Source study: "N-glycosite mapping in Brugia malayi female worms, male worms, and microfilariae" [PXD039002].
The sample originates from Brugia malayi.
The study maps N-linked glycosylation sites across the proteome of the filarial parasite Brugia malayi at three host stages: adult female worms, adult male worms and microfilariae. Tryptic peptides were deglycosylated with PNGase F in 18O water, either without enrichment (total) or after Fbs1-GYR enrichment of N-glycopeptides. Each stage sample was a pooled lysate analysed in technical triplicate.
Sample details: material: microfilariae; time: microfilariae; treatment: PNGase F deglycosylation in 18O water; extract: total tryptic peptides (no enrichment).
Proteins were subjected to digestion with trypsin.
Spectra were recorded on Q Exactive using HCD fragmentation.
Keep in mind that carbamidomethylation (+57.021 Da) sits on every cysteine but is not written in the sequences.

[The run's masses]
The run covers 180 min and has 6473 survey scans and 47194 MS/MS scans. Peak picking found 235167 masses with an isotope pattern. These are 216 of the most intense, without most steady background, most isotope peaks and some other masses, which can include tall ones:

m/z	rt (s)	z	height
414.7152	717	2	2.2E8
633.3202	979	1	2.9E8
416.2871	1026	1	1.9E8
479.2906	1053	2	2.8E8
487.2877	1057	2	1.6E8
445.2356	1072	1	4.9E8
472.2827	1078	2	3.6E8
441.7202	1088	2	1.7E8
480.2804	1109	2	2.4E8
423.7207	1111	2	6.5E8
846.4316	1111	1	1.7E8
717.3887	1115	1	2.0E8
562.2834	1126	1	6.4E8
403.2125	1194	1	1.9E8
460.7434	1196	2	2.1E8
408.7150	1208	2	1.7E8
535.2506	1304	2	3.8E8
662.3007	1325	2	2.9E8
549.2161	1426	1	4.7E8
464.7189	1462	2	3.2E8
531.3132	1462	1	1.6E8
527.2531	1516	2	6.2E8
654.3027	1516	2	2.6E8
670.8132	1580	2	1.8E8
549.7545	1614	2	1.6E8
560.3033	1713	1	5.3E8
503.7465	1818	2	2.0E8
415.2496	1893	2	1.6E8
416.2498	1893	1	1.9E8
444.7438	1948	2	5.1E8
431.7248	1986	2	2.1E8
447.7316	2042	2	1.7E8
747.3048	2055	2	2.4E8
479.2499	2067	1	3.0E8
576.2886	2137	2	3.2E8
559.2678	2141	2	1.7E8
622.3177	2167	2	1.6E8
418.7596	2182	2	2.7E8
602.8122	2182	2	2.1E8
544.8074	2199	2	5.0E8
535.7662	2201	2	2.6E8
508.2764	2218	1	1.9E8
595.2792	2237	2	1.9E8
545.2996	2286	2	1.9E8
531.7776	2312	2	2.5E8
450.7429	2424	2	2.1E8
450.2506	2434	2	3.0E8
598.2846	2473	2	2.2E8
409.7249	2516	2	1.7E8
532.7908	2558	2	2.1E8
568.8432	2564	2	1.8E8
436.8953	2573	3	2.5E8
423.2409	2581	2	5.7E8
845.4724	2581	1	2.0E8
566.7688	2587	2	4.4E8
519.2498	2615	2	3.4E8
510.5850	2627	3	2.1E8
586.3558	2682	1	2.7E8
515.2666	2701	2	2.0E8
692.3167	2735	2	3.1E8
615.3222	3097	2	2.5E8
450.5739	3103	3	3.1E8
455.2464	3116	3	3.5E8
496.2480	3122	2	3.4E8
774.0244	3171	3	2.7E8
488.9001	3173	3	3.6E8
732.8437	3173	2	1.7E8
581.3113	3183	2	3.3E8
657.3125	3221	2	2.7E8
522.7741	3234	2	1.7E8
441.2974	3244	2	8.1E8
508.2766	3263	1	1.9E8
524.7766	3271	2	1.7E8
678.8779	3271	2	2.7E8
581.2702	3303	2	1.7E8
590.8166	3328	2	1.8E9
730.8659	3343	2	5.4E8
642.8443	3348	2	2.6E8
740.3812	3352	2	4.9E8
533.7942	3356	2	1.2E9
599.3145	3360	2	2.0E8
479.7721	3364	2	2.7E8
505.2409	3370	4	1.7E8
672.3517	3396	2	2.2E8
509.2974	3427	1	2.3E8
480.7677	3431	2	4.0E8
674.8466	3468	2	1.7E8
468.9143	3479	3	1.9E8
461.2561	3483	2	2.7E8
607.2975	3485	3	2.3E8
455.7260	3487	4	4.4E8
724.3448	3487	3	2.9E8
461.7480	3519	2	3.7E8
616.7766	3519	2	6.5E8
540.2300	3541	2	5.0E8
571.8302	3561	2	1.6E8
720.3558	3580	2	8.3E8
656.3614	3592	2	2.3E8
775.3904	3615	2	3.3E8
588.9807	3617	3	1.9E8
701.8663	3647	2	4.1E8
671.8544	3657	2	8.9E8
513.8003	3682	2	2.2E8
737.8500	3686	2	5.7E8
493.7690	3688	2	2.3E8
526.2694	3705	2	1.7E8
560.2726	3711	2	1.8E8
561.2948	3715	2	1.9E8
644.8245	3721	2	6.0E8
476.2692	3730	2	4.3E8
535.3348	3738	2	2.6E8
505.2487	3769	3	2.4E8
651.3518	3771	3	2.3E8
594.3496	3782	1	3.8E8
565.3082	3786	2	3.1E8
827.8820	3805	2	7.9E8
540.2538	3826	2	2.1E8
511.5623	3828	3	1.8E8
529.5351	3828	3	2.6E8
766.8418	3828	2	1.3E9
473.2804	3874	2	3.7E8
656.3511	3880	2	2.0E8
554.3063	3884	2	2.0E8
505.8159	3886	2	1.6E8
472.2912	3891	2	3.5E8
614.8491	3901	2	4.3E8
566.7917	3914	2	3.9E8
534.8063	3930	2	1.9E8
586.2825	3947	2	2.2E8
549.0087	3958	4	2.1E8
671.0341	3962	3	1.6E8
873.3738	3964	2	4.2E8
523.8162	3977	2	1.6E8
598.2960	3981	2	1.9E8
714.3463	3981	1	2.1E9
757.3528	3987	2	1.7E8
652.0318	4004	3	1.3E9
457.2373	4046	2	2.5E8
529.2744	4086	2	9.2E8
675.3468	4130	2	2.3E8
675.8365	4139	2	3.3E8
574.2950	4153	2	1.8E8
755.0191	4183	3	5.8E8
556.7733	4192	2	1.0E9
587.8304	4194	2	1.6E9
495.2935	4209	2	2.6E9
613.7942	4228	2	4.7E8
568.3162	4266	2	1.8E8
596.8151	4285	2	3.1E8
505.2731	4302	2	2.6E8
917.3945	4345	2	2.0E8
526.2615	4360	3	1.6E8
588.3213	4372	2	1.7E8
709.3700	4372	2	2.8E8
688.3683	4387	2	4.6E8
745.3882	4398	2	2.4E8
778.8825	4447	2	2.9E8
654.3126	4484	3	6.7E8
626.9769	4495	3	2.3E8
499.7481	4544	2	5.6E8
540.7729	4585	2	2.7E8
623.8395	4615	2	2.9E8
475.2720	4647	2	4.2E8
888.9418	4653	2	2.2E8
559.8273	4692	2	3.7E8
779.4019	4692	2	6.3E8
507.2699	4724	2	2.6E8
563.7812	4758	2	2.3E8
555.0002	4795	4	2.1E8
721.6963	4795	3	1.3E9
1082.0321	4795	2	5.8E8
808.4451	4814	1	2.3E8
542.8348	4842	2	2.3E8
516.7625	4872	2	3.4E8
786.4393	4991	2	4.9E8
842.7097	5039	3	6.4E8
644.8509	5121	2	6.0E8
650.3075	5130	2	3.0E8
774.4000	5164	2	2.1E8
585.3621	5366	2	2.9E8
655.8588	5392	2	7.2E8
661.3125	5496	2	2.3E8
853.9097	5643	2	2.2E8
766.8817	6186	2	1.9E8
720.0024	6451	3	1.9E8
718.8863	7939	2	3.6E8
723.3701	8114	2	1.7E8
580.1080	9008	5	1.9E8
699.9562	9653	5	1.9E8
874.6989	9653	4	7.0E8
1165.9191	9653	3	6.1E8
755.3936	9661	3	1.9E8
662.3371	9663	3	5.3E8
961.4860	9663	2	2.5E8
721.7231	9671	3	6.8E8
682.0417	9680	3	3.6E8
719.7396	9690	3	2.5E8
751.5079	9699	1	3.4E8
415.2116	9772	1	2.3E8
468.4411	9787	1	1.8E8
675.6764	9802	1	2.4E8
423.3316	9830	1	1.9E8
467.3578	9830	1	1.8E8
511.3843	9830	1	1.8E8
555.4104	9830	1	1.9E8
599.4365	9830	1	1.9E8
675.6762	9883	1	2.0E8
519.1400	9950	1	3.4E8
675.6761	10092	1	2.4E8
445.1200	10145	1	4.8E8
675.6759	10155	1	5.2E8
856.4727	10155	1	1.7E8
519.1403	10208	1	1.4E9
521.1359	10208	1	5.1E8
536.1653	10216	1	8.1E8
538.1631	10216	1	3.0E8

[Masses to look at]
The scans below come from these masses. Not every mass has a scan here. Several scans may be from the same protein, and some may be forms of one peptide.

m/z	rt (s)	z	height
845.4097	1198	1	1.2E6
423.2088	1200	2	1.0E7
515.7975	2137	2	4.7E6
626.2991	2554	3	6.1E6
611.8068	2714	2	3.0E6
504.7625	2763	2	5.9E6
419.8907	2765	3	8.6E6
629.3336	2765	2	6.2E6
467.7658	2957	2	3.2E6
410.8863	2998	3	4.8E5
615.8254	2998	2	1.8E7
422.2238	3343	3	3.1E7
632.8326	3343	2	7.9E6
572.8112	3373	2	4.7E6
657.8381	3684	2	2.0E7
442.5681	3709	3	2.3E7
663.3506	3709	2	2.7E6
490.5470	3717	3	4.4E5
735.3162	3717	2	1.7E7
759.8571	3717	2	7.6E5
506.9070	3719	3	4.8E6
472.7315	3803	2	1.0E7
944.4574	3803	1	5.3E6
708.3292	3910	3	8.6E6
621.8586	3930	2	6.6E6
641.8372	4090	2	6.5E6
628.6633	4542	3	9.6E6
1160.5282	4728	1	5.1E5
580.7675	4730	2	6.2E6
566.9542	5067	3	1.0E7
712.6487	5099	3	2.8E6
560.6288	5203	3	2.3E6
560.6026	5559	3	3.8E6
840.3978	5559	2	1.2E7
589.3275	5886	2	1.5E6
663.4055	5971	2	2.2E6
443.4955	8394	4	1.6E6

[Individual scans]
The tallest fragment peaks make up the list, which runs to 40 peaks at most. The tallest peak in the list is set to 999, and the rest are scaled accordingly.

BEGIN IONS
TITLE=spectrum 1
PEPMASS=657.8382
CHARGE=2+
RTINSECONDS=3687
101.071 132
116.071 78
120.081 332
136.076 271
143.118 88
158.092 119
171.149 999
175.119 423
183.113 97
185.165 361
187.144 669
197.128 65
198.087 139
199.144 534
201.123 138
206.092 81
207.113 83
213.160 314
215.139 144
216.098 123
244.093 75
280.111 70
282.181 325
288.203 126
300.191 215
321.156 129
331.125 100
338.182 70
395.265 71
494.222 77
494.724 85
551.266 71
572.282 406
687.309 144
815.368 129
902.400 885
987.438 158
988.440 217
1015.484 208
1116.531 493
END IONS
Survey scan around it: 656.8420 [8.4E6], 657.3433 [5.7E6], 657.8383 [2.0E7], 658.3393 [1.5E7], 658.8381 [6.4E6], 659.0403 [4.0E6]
Peaks accounted for:
y1 175.12
y2 338.18
y4 572.28
y5 687.31
y6 815.37
y7 902.40
y8 1015.48
y9 1116.53
b2 199.14
b3 300.19
y1-NH3 158.09
y2-NH3 321.16
b3-H2O 282.18
b4-H2O 395.27
a2 171.15
int VT-H2O 183.11
int TI-CO 187.14
int TI-H2O 197.13
int SQ-H2O 198.09
int VT 201.12
int TI 215.14
int SQ 216.10
int QD 244.09
int SQD 331.13
immonium Q 101.07
immonium F 120.08
immonium Y 136.08
Call: VVTISQDSFYR (0.99)
From: Uridine kinase (Bm1677, A0A0K0J2G2)

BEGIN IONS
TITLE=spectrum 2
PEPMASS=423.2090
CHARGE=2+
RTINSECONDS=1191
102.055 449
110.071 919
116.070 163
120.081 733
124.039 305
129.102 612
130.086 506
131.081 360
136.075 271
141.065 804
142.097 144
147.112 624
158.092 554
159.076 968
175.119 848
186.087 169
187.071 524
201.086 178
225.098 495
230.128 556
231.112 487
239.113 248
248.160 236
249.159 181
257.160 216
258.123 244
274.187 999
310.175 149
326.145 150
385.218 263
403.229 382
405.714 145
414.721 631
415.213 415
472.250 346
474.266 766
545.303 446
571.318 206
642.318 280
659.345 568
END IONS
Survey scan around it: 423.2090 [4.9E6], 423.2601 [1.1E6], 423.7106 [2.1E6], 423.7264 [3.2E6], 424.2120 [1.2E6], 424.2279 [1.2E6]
Peaks accounted for:
y1 175.12
y2 274.19
y3 403.23
y4 474.27
y5 545.30
y6 659.35
b2 187.07
y1-NH3 158.09
y2-NH3 257.16
y3-H2O 385.22
y6-NH3 642.32
a2 159.08
immonium E 102.06
Call: GENAAEVR (0.99)
From: Profilin (Bm3826, A0A0I9N6P9)

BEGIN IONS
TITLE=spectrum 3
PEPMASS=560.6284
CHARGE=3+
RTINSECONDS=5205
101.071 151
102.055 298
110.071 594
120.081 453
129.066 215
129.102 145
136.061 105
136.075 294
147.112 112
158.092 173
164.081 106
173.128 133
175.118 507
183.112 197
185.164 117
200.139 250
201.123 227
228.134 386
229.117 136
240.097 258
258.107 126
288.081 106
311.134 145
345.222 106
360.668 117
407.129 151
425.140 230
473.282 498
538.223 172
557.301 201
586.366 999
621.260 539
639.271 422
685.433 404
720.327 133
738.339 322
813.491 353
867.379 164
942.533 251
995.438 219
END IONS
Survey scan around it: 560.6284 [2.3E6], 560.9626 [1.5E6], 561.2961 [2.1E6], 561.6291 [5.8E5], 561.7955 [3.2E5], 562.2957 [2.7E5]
Peaks accounted for:
y1 175.12
y4 473.28
y5 586.37
y6 685.43
y7 813.49
y8 942.53
b4 425.14
b5 538.22
b6 639.27
b7 738.34
b8 867.38
b9 995.44
y1-NH3 158.09
b4-H2O 407.13
b6-H2O 621.26
b6-H2O^2 311.13
b7-H2O 720.33
b7-H2O^2 360.67
int TV-CO 173.13
int TV-H2O 183.11
int QV-CO 200.14
int TV 201.12
int QV 228.13
int DL 229.12
int EQ-H2O 240.10
int EQ 258.11
int N[Deamidated]GD 288.08
immonium Q 101.07
immonium E 102.06
immonium H 110.07
Call: HN[Deamidated]GDLTVEQVINIAR (0.95)
From: Large ribosomal subunit protein uL11 (bma-rpl-12, A0A1I9G4B5)

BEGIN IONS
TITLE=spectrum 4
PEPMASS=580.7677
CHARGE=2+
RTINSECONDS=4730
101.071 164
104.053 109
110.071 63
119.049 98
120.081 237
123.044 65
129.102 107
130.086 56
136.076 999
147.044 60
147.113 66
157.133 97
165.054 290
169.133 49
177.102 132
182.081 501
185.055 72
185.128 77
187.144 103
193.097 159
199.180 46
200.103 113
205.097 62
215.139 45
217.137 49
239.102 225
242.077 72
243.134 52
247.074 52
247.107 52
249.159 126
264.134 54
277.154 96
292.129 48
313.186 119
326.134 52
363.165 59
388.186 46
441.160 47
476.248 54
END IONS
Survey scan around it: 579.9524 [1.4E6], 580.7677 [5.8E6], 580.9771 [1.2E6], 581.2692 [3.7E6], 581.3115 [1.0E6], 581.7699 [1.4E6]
Peaks accounted for:
y1 182.08
y2 239.10
y3 326.13
y4 441.16
b2 185.13
b3 313.19
b4 476.25
a2 157.13
int AQ 200.10
int MD 247.07
int YL-CO 249.16
int QY-CO 264.13
int YL 277.15
int QY 292.13
int AQY 363.17
immonium Q 101.07
immonium M 104.05
immonium Y 136.08
Call: LAQYLMDSGY (0.99)
From: Profilin (Bm3826, A0A0I9N6P9)

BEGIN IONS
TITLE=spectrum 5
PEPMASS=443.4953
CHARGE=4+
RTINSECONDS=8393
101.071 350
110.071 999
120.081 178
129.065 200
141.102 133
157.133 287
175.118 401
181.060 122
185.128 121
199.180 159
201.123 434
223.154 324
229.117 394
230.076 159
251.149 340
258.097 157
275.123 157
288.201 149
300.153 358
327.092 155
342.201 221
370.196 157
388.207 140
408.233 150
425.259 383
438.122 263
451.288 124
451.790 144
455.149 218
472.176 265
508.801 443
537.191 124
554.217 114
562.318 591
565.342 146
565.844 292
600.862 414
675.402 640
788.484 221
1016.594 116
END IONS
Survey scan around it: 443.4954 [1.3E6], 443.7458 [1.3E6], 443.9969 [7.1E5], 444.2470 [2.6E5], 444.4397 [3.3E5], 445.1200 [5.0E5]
Peaks accounted for:
y1 175.12
y2 288.20
y3 425.26
y4 562.32
y5 675.40
y6 788.48
y7^2 451.29
y8 1016.59
y8^2 508.80
y9^2 565.34
y10^2 600.86
b2 129.07
b5 472.18
y3-NH3 408.23
b5-NH3 455.15
b6-NH3 554.22
a2 101.07
int AI-CO 157.13
int AI 185.13
int ID-CO 201.12
int LH-CO 223.15
int ID 229.12
int DN 230.08
int LH 251.15
int HH 275.12
int AID 300.15
int IDL 342.20
int LHH 388.21
immonium H 110.07
Call: GADNNVAIDLILHHIR (0.99)
From: Uridine kinase (Bm1677, A0A0K0J2G2)

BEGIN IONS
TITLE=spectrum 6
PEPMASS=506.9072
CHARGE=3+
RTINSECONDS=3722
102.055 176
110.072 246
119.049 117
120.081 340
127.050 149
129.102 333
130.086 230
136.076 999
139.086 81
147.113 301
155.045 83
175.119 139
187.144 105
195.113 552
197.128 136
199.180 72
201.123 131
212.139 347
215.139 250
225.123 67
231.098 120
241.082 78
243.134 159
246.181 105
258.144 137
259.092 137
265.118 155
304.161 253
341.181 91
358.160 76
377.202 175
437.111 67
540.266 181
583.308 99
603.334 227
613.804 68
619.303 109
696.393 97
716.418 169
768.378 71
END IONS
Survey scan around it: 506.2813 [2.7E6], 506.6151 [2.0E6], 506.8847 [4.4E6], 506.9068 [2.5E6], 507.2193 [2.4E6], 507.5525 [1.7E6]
Peaks accounted for:
y1 175.12
y2 304.16
y5 619.30
y10^2 613.80
a2 265.12
int ELD 358.16
immonium E 102.06
immonium H 110.07
immonium Y 136.08
Call: YEELDIHSLDER (0.90)
From: Bm2165 (Bm2165, A0A1P6BTB7)

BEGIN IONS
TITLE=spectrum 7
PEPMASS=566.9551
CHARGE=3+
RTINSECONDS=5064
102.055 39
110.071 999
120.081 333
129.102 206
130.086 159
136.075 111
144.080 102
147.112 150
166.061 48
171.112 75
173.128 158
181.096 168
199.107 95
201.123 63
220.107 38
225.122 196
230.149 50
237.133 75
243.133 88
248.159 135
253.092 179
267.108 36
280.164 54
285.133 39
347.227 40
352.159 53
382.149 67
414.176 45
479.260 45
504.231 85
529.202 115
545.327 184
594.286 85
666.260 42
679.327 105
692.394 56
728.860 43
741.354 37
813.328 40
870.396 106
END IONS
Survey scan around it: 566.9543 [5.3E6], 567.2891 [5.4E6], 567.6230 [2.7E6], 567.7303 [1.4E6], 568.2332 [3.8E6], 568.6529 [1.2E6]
Peaks accounted for:
y1 147.11
y2 248.16
y3 347.23
y5 545.33
y6 692.39
y11^2 679.33
y12^2 728.86
b2 243.13
b4 479.26
b5 594.29
b6 741.35
b7 870.40
b8^2 504.23
y1-H2O 129.10
y1-NH3 130.09
y2-H2O 230.15
b2-H2O 225.12
a1 102.06
int PT-CO 171.11
int TV-CO 173.13
int PT-H2O 181.10
int PT 199.11
int TV 201.12
int VH 237.13
int HD 253.09
int EH 267.11
int HF 285.13
int VHD 352.16
int FEH 414.18
int HDFE 529.20
immonium H 110.07
immonium F 120.08
Call: [Acetyl]-SIVHDFEHFPTVTK (0.99)
From: Uridine kinase (Bm1677, A0A0K0J2G2)

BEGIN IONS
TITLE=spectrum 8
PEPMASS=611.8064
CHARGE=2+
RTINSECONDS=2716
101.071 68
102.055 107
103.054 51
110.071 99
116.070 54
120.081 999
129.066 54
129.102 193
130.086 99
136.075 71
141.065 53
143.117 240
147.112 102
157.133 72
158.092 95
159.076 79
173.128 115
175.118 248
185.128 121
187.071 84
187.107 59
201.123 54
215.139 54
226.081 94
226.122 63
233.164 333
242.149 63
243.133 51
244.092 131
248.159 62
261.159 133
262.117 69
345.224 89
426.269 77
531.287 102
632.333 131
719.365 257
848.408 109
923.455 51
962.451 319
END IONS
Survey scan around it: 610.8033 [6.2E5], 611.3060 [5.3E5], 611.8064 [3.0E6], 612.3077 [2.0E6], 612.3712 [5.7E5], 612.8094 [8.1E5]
Peaks accounted for:
y1 175.12
y3 345.22
y5 531.29
y6 632.33
y7 719.37
y8 848.41
y9 962.45
b2 261.16
y1-NH3 158.09
a2 233.16
int TG-H2O 141.07
int TG 159.08
int GE 187.07
int NE-H2O 226.08
int NE 244.09
int FN 262.12
immonium E 102.06
immonium F 120.08
Call: LFNESTGEAVR (0.99)
From: Bm6557 (bma-edc-4, A0A0H5S4G7)

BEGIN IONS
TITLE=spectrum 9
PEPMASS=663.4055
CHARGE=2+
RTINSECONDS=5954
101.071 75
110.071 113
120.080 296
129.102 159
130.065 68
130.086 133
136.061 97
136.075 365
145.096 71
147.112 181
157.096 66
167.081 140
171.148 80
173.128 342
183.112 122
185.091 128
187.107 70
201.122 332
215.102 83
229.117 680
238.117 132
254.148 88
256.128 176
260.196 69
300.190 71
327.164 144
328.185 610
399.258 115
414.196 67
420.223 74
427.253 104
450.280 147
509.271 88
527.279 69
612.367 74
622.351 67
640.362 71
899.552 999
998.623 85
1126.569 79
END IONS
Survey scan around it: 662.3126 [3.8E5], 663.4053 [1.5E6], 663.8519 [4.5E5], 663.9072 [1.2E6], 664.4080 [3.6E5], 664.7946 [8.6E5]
Peaks accounted for:
y1 147.11
y2 260.20
y9 899.55
y9^2 450.28
y10 998.62
b2 229.12
b3 328.19
b4 427.25
y1-H2O 129.10
y1-NH3 130.09
a2 201.12
a3 300.19
a4 399.26
int PS-CO 157.10
int PS-H2O 167.08
int PS 185.09
int DV-CO 187.11
int DV 215.10
int PSA-H2O 238.12
int PSA 256.13
int PSAA 327.16
int PSAAS 414.20
int PSAASL 527.28
Call: IDVVPSAASLLIK (0.90)
From: Large ribosomal subunit protein uL11 (bma-rpl-12, A0A1I9G4B5)

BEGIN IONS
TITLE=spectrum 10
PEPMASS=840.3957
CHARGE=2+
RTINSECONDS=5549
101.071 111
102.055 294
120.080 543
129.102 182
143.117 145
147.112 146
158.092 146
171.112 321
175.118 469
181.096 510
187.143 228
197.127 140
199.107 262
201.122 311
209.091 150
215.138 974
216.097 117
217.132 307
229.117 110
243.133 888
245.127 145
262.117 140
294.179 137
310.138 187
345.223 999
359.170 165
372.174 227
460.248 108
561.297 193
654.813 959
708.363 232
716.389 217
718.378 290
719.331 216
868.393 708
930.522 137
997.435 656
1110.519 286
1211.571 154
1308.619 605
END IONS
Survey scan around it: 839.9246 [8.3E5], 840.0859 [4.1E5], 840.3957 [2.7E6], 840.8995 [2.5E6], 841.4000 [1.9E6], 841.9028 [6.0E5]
Peaks accounted for:
y1 175.12
y3 345.22
y4 460.25
y5 561.30
y6 708.36
y7 868.39
y8 997.44
y9 1110.52
y10 1211.57
y11 1308.62
y11^2 654.81
y12^2 719.33
b2 243.13
b3 372.17
y1-NH3 158.09
a2 215.14
int GL-CO 143.12
int GL 171.11
int PT-H2O 181.10
int PT 199.11
immonium E 102.06
immonium F 120.08
Call: LEEPTLECFTDGLR (0.90)
From: Bm5922 (Bm5922, A0A1I9GE56)

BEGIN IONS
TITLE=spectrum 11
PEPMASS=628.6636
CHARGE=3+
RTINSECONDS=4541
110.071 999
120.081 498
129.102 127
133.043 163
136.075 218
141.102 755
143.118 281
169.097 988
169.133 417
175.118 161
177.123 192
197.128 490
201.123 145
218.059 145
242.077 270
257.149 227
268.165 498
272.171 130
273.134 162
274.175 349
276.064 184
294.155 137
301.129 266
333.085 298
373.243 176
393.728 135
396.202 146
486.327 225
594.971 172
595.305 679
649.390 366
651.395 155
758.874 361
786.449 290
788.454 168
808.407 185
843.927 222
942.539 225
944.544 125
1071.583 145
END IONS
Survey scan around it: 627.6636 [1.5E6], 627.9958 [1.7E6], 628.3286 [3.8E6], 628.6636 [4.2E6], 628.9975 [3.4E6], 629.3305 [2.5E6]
Peaks accounted for: -
Call: none found

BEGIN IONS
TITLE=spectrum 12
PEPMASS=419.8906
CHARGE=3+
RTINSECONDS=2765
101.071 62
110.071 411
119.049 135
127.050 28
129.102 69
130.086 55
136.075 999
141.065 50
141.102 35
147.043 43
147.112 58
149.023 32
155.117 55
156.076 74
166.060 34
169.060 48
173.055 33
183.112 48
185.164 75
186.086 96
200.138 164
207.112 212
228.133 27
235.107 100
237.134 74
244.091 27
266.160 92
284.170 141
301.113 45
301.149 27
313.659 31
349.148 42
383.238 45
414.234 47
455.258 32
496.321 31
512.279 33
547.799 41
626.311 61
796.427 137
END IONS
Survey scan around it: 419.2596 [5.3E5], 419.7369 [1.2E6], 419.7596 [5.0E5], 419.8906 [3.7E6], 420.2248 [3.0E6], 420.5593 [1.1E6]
Peaks accounted for:
y1 147.11
y2 284.17
y3 383.24
y4 496.32
y7 796.43
y8^2 455.26
y9^2 512.28
y10^2 547.80
b2 235.11
b3 349.15
y1-H2O 129.10
y1-NH3 130.09
y2-H2O 266.16
a2 207.11
int GD 173.06
int AN 186.09
int NI-CO 200.14
int NI 228.13
int VH 237.13
int DQ 244.09
int GDQ 301.11
immonium Q 101.07
immonium H 110.07
immonium Y 136.08
Call: YANIGDQLVHK (0.99)
From: Bm5922 (Bm5922, A0A1I9GE56)

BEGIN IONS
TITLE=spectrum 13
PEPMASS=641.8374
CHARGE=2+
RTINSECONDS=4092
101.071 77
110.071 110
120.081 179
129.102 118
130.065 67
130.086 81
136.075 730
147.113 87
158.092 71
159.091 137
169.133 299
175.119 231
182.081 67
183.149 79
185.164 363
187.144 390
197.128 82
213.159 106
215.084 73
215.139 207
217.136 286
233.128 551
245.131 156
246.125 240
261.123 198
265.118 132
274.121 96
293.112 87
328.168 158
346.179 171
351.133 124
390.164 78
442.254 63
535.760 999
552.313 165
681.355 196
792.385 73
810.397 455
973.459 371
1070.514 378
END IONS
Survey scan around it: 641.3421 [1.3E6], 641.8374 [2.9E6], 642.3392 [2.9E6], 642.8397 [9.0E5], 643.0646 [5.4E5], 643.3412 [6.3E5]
Peaks accounted for:
y1 175.12
y4 552.31
y5 681.36
y6 810.40
y7 973.46
y8 1070.51
y8^2 535.76
b2 213.16
y1-NH3 158.09
y6-H2O 792.39
a2 185.16
int PY-CO 233.13
int PY 261.12
int TY 265.12
int YE 293.11
int PYE 390.16
immonium Y 136.08
Call: VLPYEETYLR (0.99)
From: peptidylprolyl isomerase (bma-cyn-15, A0A0K0JR80)

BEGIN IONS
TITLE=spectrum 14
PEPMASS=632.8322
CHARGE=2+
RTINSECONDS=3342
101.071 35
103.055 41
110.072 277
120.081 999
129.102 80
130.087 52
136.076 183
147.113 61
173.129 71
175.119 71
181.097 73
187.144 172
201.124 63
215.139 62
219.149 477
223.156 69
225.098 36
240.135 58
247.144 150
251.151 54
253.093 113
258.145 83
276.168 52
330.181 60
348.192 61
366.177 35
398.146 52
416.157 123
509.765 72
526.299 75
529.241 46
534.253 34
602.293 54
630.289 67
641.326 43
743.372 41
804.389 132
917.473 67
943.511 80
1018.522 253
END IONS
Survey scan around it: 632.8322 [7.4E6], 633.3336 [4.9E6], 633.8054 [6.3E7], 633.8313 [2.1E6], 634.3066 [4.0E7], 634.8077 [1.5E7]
Peaks accounted for:
y1 147.11
y4 526.30
y5 641.33
y6 804.39
y7 917.47
y8 1018.52
y8^2 509.77
b2 247.14
b3 348.19
y1-H2O 129.10
y1-NH3 130.09
y2-H2O 258.15
b3-H2O 330.18
a2 219.15
int VT-CO 173.13
int TL-CO 187.14
int VT 201.12
int TL 215.14
int HI-CO 223.16
int DH-CO 225.10
int HI 251.15
int DH 253.09
int DHI 366.18
int YDH 416.16
int LYDH 529.24
immonium H 110.07
immonium F 120.08
immonium Y 136.08
Call: FVTLYDHIEK (0.99)
From: Profilin (Bm3826, A0A0I9N6P9)

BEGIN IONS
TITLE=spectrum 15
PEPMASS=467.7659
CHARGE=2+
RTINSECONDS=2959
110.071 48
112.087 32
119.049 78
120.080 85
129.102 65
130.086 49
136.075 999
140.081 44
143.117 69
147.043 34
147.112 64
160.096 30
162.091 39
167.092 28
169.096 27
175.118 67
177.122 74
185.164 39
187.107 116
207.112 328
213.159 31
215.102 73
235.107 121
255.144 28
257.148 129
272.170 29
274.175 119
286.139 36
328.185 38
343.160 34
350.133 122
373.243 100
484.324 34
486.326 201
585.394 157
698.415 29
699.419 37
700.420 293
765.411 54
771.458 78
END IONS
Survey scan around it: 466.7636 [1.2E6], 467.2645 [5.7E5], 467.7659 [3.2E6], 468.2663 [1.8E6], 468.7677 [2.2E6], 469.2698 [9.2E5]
Peaks accounted for:
y1 175.12
y2 272.17
y4 484.32
y6 698.42
b2 235.11
b3 350.13
y2-NH3 255.14
a2 207.11
int VI-CO 185.16
int DV-CO 187.11
int VI 213.16
int DV 215.10
int ADV 286.14
int DVI 328.19
immonium R-NH3 112.09
immonium Y 136.08
y6+i 699.42
y6+2i 700.42
Call: YADVIVPR selected as M+2 (0.70)
From: Uridine kinase (Bm1677, A0A0K0J2G2), if the peptide is right

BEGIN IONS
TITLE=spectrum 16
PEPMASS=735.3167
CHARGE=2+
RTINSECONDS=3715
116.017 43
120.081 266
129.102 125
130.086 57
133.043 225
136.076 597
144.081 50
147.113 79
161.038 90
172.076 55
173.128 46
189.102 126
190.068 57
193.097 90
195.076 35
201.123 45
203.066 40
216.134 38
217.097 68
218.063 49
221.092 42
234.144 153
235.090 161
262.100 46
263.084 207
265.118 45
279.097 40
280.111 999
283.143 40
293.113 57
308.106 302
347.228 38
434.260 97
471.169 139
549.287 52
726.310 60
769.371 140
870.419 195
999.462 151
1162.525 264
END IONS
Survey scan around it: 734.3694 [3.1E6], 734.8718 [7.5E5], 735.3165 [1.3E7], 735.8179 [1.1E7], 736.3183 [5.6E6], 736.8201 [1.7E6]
Peaks accounted for:
y1 147.11
y2 234.14
y3 347.23
y4 434.26
y5 549.29
y7 769.37
y8 870.42
y9 999.46
y10 1162.53
b2 308.11
b3 471.17
y1-H2O 129.10
y1-NH3 130.09
y2-H2O 216.13
a1 133.04
a2 280.11
precursor-H2O^2 726.31
int SL-CO 173.13
int GY-CO 193.10
int SL 201.12
int DS 203.07
int GY 221.09
int YE-CO 265.12
int YD 279.10
int YE 293.11
immonium F 120.08
immonium Y 136.08
Call: CFYETGYDSLSK (0.99)
From: Bm5922 (Bm5922, A0A1I9GE56)

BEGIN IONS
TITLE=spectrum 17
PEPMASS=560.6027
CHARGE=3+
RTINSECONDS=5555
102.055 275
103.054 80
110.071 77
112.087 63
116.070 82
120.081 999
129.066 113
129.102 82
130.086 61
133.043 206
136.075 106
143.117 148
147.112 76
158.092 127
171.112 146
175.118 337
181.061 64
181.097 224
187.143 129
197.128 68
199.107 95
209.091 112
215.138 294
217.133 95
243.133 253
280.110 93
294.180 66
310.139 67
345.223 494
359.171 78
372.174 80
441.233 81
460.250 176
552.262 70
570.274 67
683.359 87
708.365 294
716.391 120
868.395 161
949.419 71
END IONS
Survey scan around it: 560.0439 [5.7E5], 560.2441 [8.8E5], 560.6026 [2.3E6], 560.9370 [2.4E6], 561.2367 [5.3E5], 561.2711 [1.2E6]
The same neutral mass as scan 10, at another charge and at about the same time. Recurring here: scan 10's b2, b3, y1, y3, y4, y6 and y7.
Peaks accounted for:
y1 175.12
y3 345.22
y4 460.25
y6 708.37
y7 868.40
b2 243.13
b3 372.17
b5 570.27
b6 683.36
y1-NH3 158.09
b5-H2O 552.26
a2 215.14
int GL-CO 143.12
int GL 171.11
int PT-H2O 181.10
int PT 199.11
int EPTL 441.23
immonium E 102.06
immonium R-NH3 112.09
immonium F 120.08
immonium C(cam) 133.04
Call: LEEPTLECFTDGLR (0.99)
From: Bm5922 (Bm5922, A0A1I9GE56)

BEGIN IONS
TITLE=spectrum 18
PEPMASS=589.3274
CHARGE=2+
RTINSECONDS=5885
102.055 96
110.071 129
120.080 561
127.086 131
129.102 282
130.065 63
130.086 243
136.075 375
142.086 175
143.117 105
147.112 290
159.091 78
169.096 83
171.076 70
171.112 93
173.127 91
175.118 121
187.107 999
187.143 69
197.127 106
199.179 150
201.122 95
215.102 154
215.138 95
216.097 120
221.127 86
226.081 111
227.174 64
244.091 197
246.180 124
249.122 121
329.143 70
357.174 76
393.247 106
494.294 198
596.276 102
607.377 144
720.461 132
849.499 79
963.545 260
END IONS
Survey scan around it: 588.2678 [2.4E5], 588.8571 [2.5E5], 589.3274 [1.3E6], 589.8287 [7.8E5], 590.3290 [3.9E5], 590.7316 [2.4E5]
Peaks accounted for:
y1 147.11
y2 246.18
y3 393.25
y4 494.29
y5 607.38
y6 720.46
y7 849.50
y8 963.55
b2 215.10
b3 329.14
y1-H2O 129.10
y1-NH3 130.09
a2 187.11
int LT-CO 187.14
int LT-H2O 197.13
int LL-CO 199.18
int LT 215.14
int NE-CO 216.10
int TF-CO 221.13
int NE-H2O 226.08
int LL 227.17
int NE 244.09
int TF 249.12
int NEL 357.17
immonium E 102.06
immonium F 120.08
Call: DVNELLTFVK (0.99)
From: Protein similar to CwfJ C-terminus 1 containing protein (Bm3412, A0A4E9FRX3)

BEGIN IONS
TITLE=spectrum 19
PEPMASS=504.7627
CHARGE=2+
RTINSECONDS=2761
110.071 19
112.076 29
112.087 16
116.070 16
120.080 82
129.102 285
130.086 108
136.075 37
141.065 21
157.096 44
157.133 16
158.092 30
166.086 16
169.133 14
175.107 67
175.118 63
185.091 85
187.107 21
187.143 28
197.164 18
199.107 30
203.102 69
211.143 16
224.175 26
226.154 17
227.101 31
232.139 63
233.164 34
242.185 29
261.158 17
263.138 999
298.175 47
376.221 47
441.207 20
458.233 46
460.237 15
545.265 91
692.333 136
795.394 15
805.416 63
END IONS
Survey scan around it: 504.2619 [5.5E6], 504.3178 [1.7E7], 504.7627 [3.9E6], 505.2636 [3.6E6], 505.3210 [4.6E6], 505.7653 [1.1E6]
Peaks accounted for:
y1 175.12
y2 232.14
y4 458.23
y5 545.27
y6 692.33
y7 805.42
b2 203.10
y1-NH3 158.09
y4-NH3 441.21
b2-H2O 185.09
b3-H2O 298.18
a2 175.11
immonium R-NH3 112.09
immonium F 120.08
Call: TTIFSPEGR selected as M+1 (0.90)
From: Proteasome subunit alpha type (bma-pas-3, A0A0K0JRP3)

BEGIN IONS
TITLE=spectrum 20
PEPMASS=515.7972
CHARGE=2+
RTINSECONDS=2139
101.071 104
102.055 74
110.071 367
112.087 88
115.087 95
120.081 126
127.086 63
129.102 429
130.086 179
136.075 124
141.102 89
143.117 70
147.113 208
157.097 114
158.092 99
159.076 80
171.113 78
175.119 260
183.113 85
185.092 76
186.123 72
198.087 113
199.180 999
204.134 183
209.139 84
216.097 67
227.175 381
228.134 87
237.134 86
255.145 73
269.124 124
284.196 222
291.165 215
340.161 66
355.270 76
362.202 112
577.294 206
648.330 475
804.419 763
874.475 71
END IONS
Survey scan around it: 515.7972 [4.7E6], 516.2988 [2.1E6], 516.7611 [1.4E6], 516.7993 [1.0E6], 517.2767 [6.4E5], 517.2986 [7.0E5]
Peaks accounted for:
y1 147.11
y2 204.13
y3 291.17
y4 362.20
y7 577.29
y8 648.33
y10 804.42
b2 227.18
b3 284.20
y1-H2O 129.10
y1-NH3 130.09
y2-H2O 186.12
a2 199.18
int IG-CO 143.12
int GV 157.10
int GT 159.08
int IG 171.11
int GGT-H2O 198.09
int GGT 216.10
int GVA 228.13
Call: IIGVAGGTASGK (0.99)
From: Uridine kinase (Bm1677, A0A0K0J2G2)

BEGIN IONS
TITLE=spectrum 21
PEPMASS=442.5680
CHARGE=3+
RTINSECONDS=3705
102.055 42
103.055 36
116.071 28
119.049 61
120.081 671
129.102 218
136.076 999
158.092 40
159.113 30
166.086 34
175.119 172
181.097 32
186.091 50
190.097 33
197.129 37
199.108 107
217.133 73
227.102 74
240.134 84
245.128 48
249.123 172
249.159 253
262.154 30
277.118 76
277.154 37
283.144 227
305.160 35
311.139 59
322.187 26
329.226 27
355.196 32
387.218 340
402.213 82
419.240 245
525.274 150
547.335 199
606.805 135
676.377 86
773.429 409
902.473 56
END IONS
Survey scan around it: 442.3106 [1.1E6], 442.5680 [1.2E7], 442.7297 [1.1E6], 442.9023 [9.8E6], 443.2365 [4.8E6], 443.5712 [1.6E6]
Peaks accounted for:
y1 175.12
y2 322.19
y3 419.24
y4 547.34
y5 676.38
y6 773.43
y6^2 387.22
y7 902.47
y8^2 525.27
y9^2 606.81
b2 277.15
y1-NH3 158.09
y2-NH3 305.16
y3-NH3 402.21
a2 249.16
int EP-CO 199.11
int PF-CO 217.13
int EP 227.10
int PF 245.13
int FE-CO 249.12
int FE 277.12
int YF-CO 283.14
int YF 311.14
int PEK 355.20
immonium E 102.06
immonium F 120.08
immonium Y 136.08
Call: LYFEPEKPFR (0.99)
From: Bm5922 (Bm5922, A0A1I9GE56)

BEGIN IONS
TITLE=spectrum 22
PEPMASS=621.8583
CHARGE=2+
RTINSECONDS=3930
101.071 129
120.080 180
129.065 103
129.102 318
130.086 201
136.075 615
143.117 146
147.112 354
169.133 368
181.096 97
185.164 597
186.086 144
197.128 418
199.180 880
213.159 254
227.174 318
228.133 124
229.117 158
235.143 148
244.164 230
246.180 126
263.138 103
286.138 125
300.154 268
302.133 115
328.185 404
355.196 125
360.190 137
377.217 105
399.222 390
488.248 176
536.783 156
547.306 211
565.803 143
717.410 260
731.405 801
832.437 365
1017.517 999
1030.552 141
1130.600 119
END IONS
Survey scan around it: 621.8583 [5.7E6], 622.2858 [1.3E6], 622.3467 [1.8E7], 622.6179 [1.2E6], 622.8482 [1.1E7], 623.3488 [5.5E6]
Peaks accounted for:
y1 147.11
y2 244.16
y6 731.41
y9 1030.55
b2 213.16
b3 328.19
b4 399.22
y1-H2O 129.10
y1-NH3 130.09
y3-NH3 355.20
a2 185.16
int IDA 300.15
int PVY 360.19
int PVYQ 488.25
immonium Q 101.07
immonium Y 136.08
Call: VIDAIPVYQPK (0.99)
From: Bm2798 (Bm2798, A0A0J9Y6K8)

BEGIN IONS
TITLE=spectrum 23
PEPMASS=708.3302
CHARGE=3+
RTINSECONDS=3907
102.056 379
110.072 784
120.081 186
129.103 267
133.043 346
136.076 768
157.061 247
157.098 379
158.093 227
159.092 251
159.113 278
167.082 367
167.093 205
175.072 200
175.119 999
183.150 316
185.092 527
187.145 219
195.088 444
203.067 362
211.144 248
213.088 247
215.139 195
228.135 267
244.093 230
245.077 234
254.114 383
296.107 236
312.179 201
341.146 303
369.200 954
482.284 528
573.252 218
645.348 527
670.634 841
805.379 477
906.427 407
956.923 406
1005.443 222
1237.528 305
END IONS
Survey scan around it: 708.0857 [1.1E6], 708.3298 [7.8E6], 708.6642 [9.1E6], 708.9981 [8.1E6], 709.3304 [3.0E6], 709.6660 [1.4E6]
Peaks accounted for:
y1 175.12
y2 312.18
y3 369.20
y4 482.28
y5 645.35
y6 805.38
y7 906.43
y10 1237.53
y17^2 956.92
y18^2 1005.44
y18^3 670.63
b2 211.14
y1-NH3 158.09
a2 183.15
int SS-H2O 157.06
int PS-CO 157.10
int PS-H2O 167.08
int GH-CO 167.09
int SS 175.07
int PS 185.09
int GH 195.09
int DS 203.07
int DE 245.08
int PSSSVD 573.25
immonium E 102.06
immonium H 110.07
immonium C(cam) 133.04
immonium Y 136.08
Call: IPSSSVDSLSDETCYIGHR (0.99)
From: Uridine kinase (Bm1677, A0A0K0J2G2)

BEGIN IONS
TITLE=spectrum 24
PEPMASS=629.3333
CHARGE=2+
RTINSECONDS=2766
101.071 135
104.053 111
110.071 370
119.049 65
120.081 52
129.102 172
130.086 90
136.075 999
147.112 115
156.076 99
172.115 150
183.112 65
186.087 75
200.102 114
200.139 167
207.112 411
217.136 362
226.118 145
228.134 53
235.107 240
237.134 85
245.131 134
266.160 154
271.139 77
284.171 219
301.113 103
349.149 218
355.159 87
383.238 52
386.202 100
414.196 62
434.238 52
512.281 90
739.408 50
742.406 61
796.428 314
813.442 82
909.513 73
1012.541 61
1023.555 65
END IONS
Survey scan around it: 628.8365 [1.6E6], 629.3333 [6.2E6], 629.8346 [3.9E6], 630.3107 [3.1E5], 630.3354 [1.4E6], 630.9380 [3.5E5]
Same neutral mass as scan 12, in a different charge state and at about the same time. Shared peaks include scan 12's b2, b3, y1, y2, y3, y7 and y9^2.
Peaks accounted for:
y1 147.11
y2 284.17
y3 383.24
y6 739.41
y7 796.43
y8 909.51
y9 1023.56
y9^2 512.28
b2 235.11
b3 349.15
y1-H2O 129.10
y1-NH3 130.09
y2-H2O 266.16
a2 207.11
int AN 186.09
int NI-CO 200.14
int NI 228.13
int VH 237.13
int GDQ 301.11
int IGDQ 414.20
immonium Q 101.07
immonium H 110.07
immonium Y 136.08
Call: YANIGDQLVHK (0.99)
From: Bm5922 (Bm5922, A0A1I9GE56)

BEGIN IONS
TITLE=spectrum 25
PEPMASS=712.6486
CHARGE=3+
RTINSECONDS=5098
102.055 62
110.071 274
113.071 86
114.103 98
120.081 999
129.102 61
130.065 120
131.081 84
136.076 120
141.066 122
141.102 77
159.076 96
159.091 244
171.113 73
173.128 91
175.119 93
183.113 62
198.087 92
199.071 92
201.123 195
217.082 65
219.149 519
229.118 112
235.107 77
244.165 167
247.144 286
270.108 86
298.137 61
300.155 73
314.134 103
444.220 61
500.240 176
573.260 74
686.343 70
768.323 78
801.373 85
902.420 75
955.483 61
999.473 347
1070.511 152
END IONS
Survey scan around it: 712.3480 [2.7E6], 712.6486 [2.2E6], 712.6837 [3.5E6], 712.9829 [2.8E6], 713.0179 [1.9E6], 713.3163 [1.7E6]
Peaks accounted for:
y2 244.17
y12^2 768.32
b2 159.08
y1-H2O 129.10
b2-H2O 141.07
b3-H2O 198.09
a2 131.08
immonium E 102.06
immonium H 110.07
immonium F 120.08
immonium W 159.09
Call: GTGGQSIWGEDFEDEFHPK (0.60)
From: peptidylprolyl isomerase (bma-cyn-15, A0A0K0JR80), if the peptide is right

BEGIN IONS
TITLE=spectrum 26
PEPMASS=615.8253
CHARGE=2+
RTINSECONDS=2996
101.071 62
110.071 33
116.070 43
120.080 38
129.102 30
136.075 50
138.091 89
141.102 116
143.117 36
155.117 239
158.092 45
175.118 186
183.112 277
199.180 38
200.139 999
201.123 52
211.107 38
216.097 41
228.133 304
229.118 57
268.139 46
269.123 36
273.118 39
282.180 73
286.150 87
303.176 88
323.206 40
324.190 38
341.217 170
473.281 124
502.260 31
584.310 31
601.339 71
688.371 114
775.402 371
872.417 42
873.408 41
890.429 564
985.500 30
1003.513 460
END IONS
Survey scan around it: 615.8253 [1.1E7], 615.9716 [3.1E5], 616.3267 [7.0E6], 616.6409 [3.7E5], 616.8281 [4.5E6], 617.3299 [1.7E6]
Peaks accounted for:
y1 175.12
y2 303.18
y4 473.28
y5 601.34
y6 688.37
y7 775.40
y8 890.43
y9 1003.51
y9^2 502.26
b2 228.13
b3 341.22
y1-NH3 158.09
y2-NH3 286.15
y5-NH3 584.31
y8-H2O 872.42
y8-NH3 873.41
y9-H2O 985.50
b2-NH3 211.11
b3-H2O 323.21
b3-NH3 324.19
a2 200.14
int LD-CO 201.12
int SQ 216.10
int LD 229.12
int SQG 273.12
immonium Q 101.07
Call: NLLDSSQGIQR (0.99)
From: Profilin (Bm3826, A0A0I9N6P9)

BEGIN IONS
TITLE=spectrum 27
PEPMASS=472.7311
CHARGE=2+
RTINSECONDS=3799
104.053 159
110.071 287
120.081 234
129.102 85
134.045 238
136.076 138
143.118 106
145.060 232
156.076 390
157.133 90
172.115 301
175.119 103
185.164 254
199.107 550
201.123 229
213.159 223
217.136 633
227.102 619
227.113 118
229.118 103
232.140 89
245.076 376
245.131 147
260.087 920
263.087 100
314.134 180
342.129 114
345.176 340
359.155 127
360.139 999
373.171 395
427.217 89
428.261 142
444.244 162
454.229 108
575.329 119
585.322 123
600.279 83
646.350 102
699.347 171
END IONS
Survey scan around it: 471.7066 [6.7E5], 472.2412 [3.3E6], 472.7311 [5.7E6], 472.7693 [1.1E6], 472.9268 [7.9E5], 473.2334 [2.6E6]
Peaks accounted for:
y1 134.05
y2 263.09
y3 360.14
b2 145.06
b3 260.09
b4 373.17
b6 585.32
y2-H2O 245.08
y3-H2O 342.13
b5-H2O 454.23
a4 345.18
Call: SGDIVIPED (0.99)
From: Large ribosomal subunit protein uL11 (bma-rpl-12, A0A1I9G4B5)

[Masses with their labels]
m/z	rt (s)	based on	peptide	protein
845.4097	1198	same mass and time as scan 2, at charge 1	GENAAEVR	Profilin (A0A0I9N6P9)
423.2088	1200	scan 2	GENAAEVR	Profilin (A0A0I9N6P9)
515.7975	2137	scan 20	IIGVAGGTASGK	Uridine kinase (A0A0K0J2G2)
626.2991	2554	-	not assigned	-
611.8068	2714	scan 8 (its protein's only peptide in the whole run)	LFNESTGEAVR	bma-edc-4 (rests on one peptide)
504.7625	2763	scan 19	TTIFSPEGR selected as M+1	bma-pas-3
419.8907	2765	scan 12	YANIGDQLVHK	Bm5922 (A0A1I9GE56)
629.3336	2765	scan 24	YANIGDQLVHK	Bm5922 (A0A1I9GE56)
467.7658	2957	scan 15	YADVIVPR selected as M+2 (uncertain)	Uridine kinase (A0A0K0J2G2), if the peptide is right
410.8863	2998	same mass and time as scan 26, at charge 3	NLLDSSQGIQR	Profilin (A0A0I9N6P9)
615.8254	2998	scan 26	NLLDSSQGIQR	Profilin (A0A0I9N6P9)
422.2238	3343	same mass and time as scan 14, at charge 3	FVTLYDHIEK	Profilin (A0A0I9N6P9)
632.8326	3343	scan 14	FVTLYDHIEK	Profilin (A0A0I9N6P9)
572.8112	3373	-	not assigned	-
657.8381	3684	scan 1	VVTISQDSFYR	Uridine kinase (A0A0K0J2G2)
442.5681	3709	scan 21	LYFEPEKPFR	Bm5922 (A0A1I9GE56)
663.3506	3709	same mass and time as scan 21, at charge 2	LYFEPEKPFR	Bm5922 (A0A1I9GE56)
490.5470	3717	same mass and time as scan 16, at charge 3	CFYETGYDSLSK	Bm5922 (A0A1I9GE56)
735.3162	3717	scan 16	CFYETGYDSLSK	Bm5922 (A0A1I9GE56)
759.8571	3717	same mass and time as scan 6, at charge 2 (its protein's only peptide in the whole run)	YEELDIHSLDER	Bm2165 (A0A1P6BTB7) (rests on one peptide)
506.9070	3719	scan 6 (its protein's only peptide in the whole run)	YEELDIHSLDER	Bm2165 (A0A1P6BTB7) (rests on one peptide)
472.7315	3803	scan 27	SGDIVIPED	bma-rpl-12
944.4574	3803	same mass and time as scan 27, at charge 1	SGDIVIPED	bma-rpl-12
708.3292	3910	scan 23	IPSSSVDSLSDETCYIGHR	Uridine kinase (A0A0K0J2G2)
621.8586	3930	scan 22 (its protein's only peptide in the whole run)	VIDAIPVYQPK	Bm2798 (A0A0J9Y6K8) (rests on one peptide)
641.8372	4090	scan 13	VLPYEETYLR	bma-cyn-15
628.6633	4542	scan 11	not assigned	-
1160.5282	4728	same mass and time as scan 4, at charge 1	LAQYLMDSGY	Profilin (A0A0I9N6P9)
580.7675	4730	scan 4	LAQYLMDSGY	Profilin (A0A0I9N6P9)
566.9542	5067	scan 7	[Acetyl]-SIVHDFEHFPTVTK	Uridine kinase (A0A0K0J2G2)
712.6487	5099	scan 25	GTGGQSIWGEDFEDEFHPK (uncertain)	bma-cyn-15, if the peptide is right
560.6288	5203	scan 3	HN[Deamidated]GDLTVEQVINIAR	bma-rpl-12
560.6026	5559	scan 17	LEEPTLECFTDGLR	Bm5922 (A0A1I9GE56)
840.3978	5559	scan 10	LEEPTLECFTDGLR	Bm5922 (A0A1I9GE56)
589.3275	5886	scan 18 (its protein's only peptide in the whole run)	DVNELLTFVK	Protein similar to CwfJ C-terminus 1 containing protein (A0A4E9FRX3) (rests on one peptide)
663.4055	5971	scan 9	IDVVPSAASLLIK	bma-rpl-12
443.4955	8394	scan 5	GADNNVAIDLILHHIR	Uridine kinase (A0A0K0J2G2)

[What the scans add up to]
- Scans 1, 5, 7, 20 and 23: 5 peptides of Uridine kinase (Bm1677, A0A0K0J2G2). These scans cover residues 2-15, 19-30, 49-59, 204-219 and 224-242 of its 250 residues. Scan 15 may belong here too.
- Scans 2, 4, 14 and 26: 4 peptides of Profilin (Bm3826, A0A0I9N6P9). These scans cover residues 17-27, 58-67, 115-122 and 128-137 of its 137 residues.
- Scans 3, 9 and 27: 3 peptides of Large ribosomal subunit protein uL11 (bma-rpl-12, A0A1I9G4B5). These scans cover residues 71-83, 100-114 and 157-165 of its 165 residues.
- Scans 10, 12, 16, 17, 21 and 24: 4 peptides of Bm5922 (Bm5922, A0A1I9GE56). These scans cover residues 59-82, 158-169 and 220-230 of its 573 residues.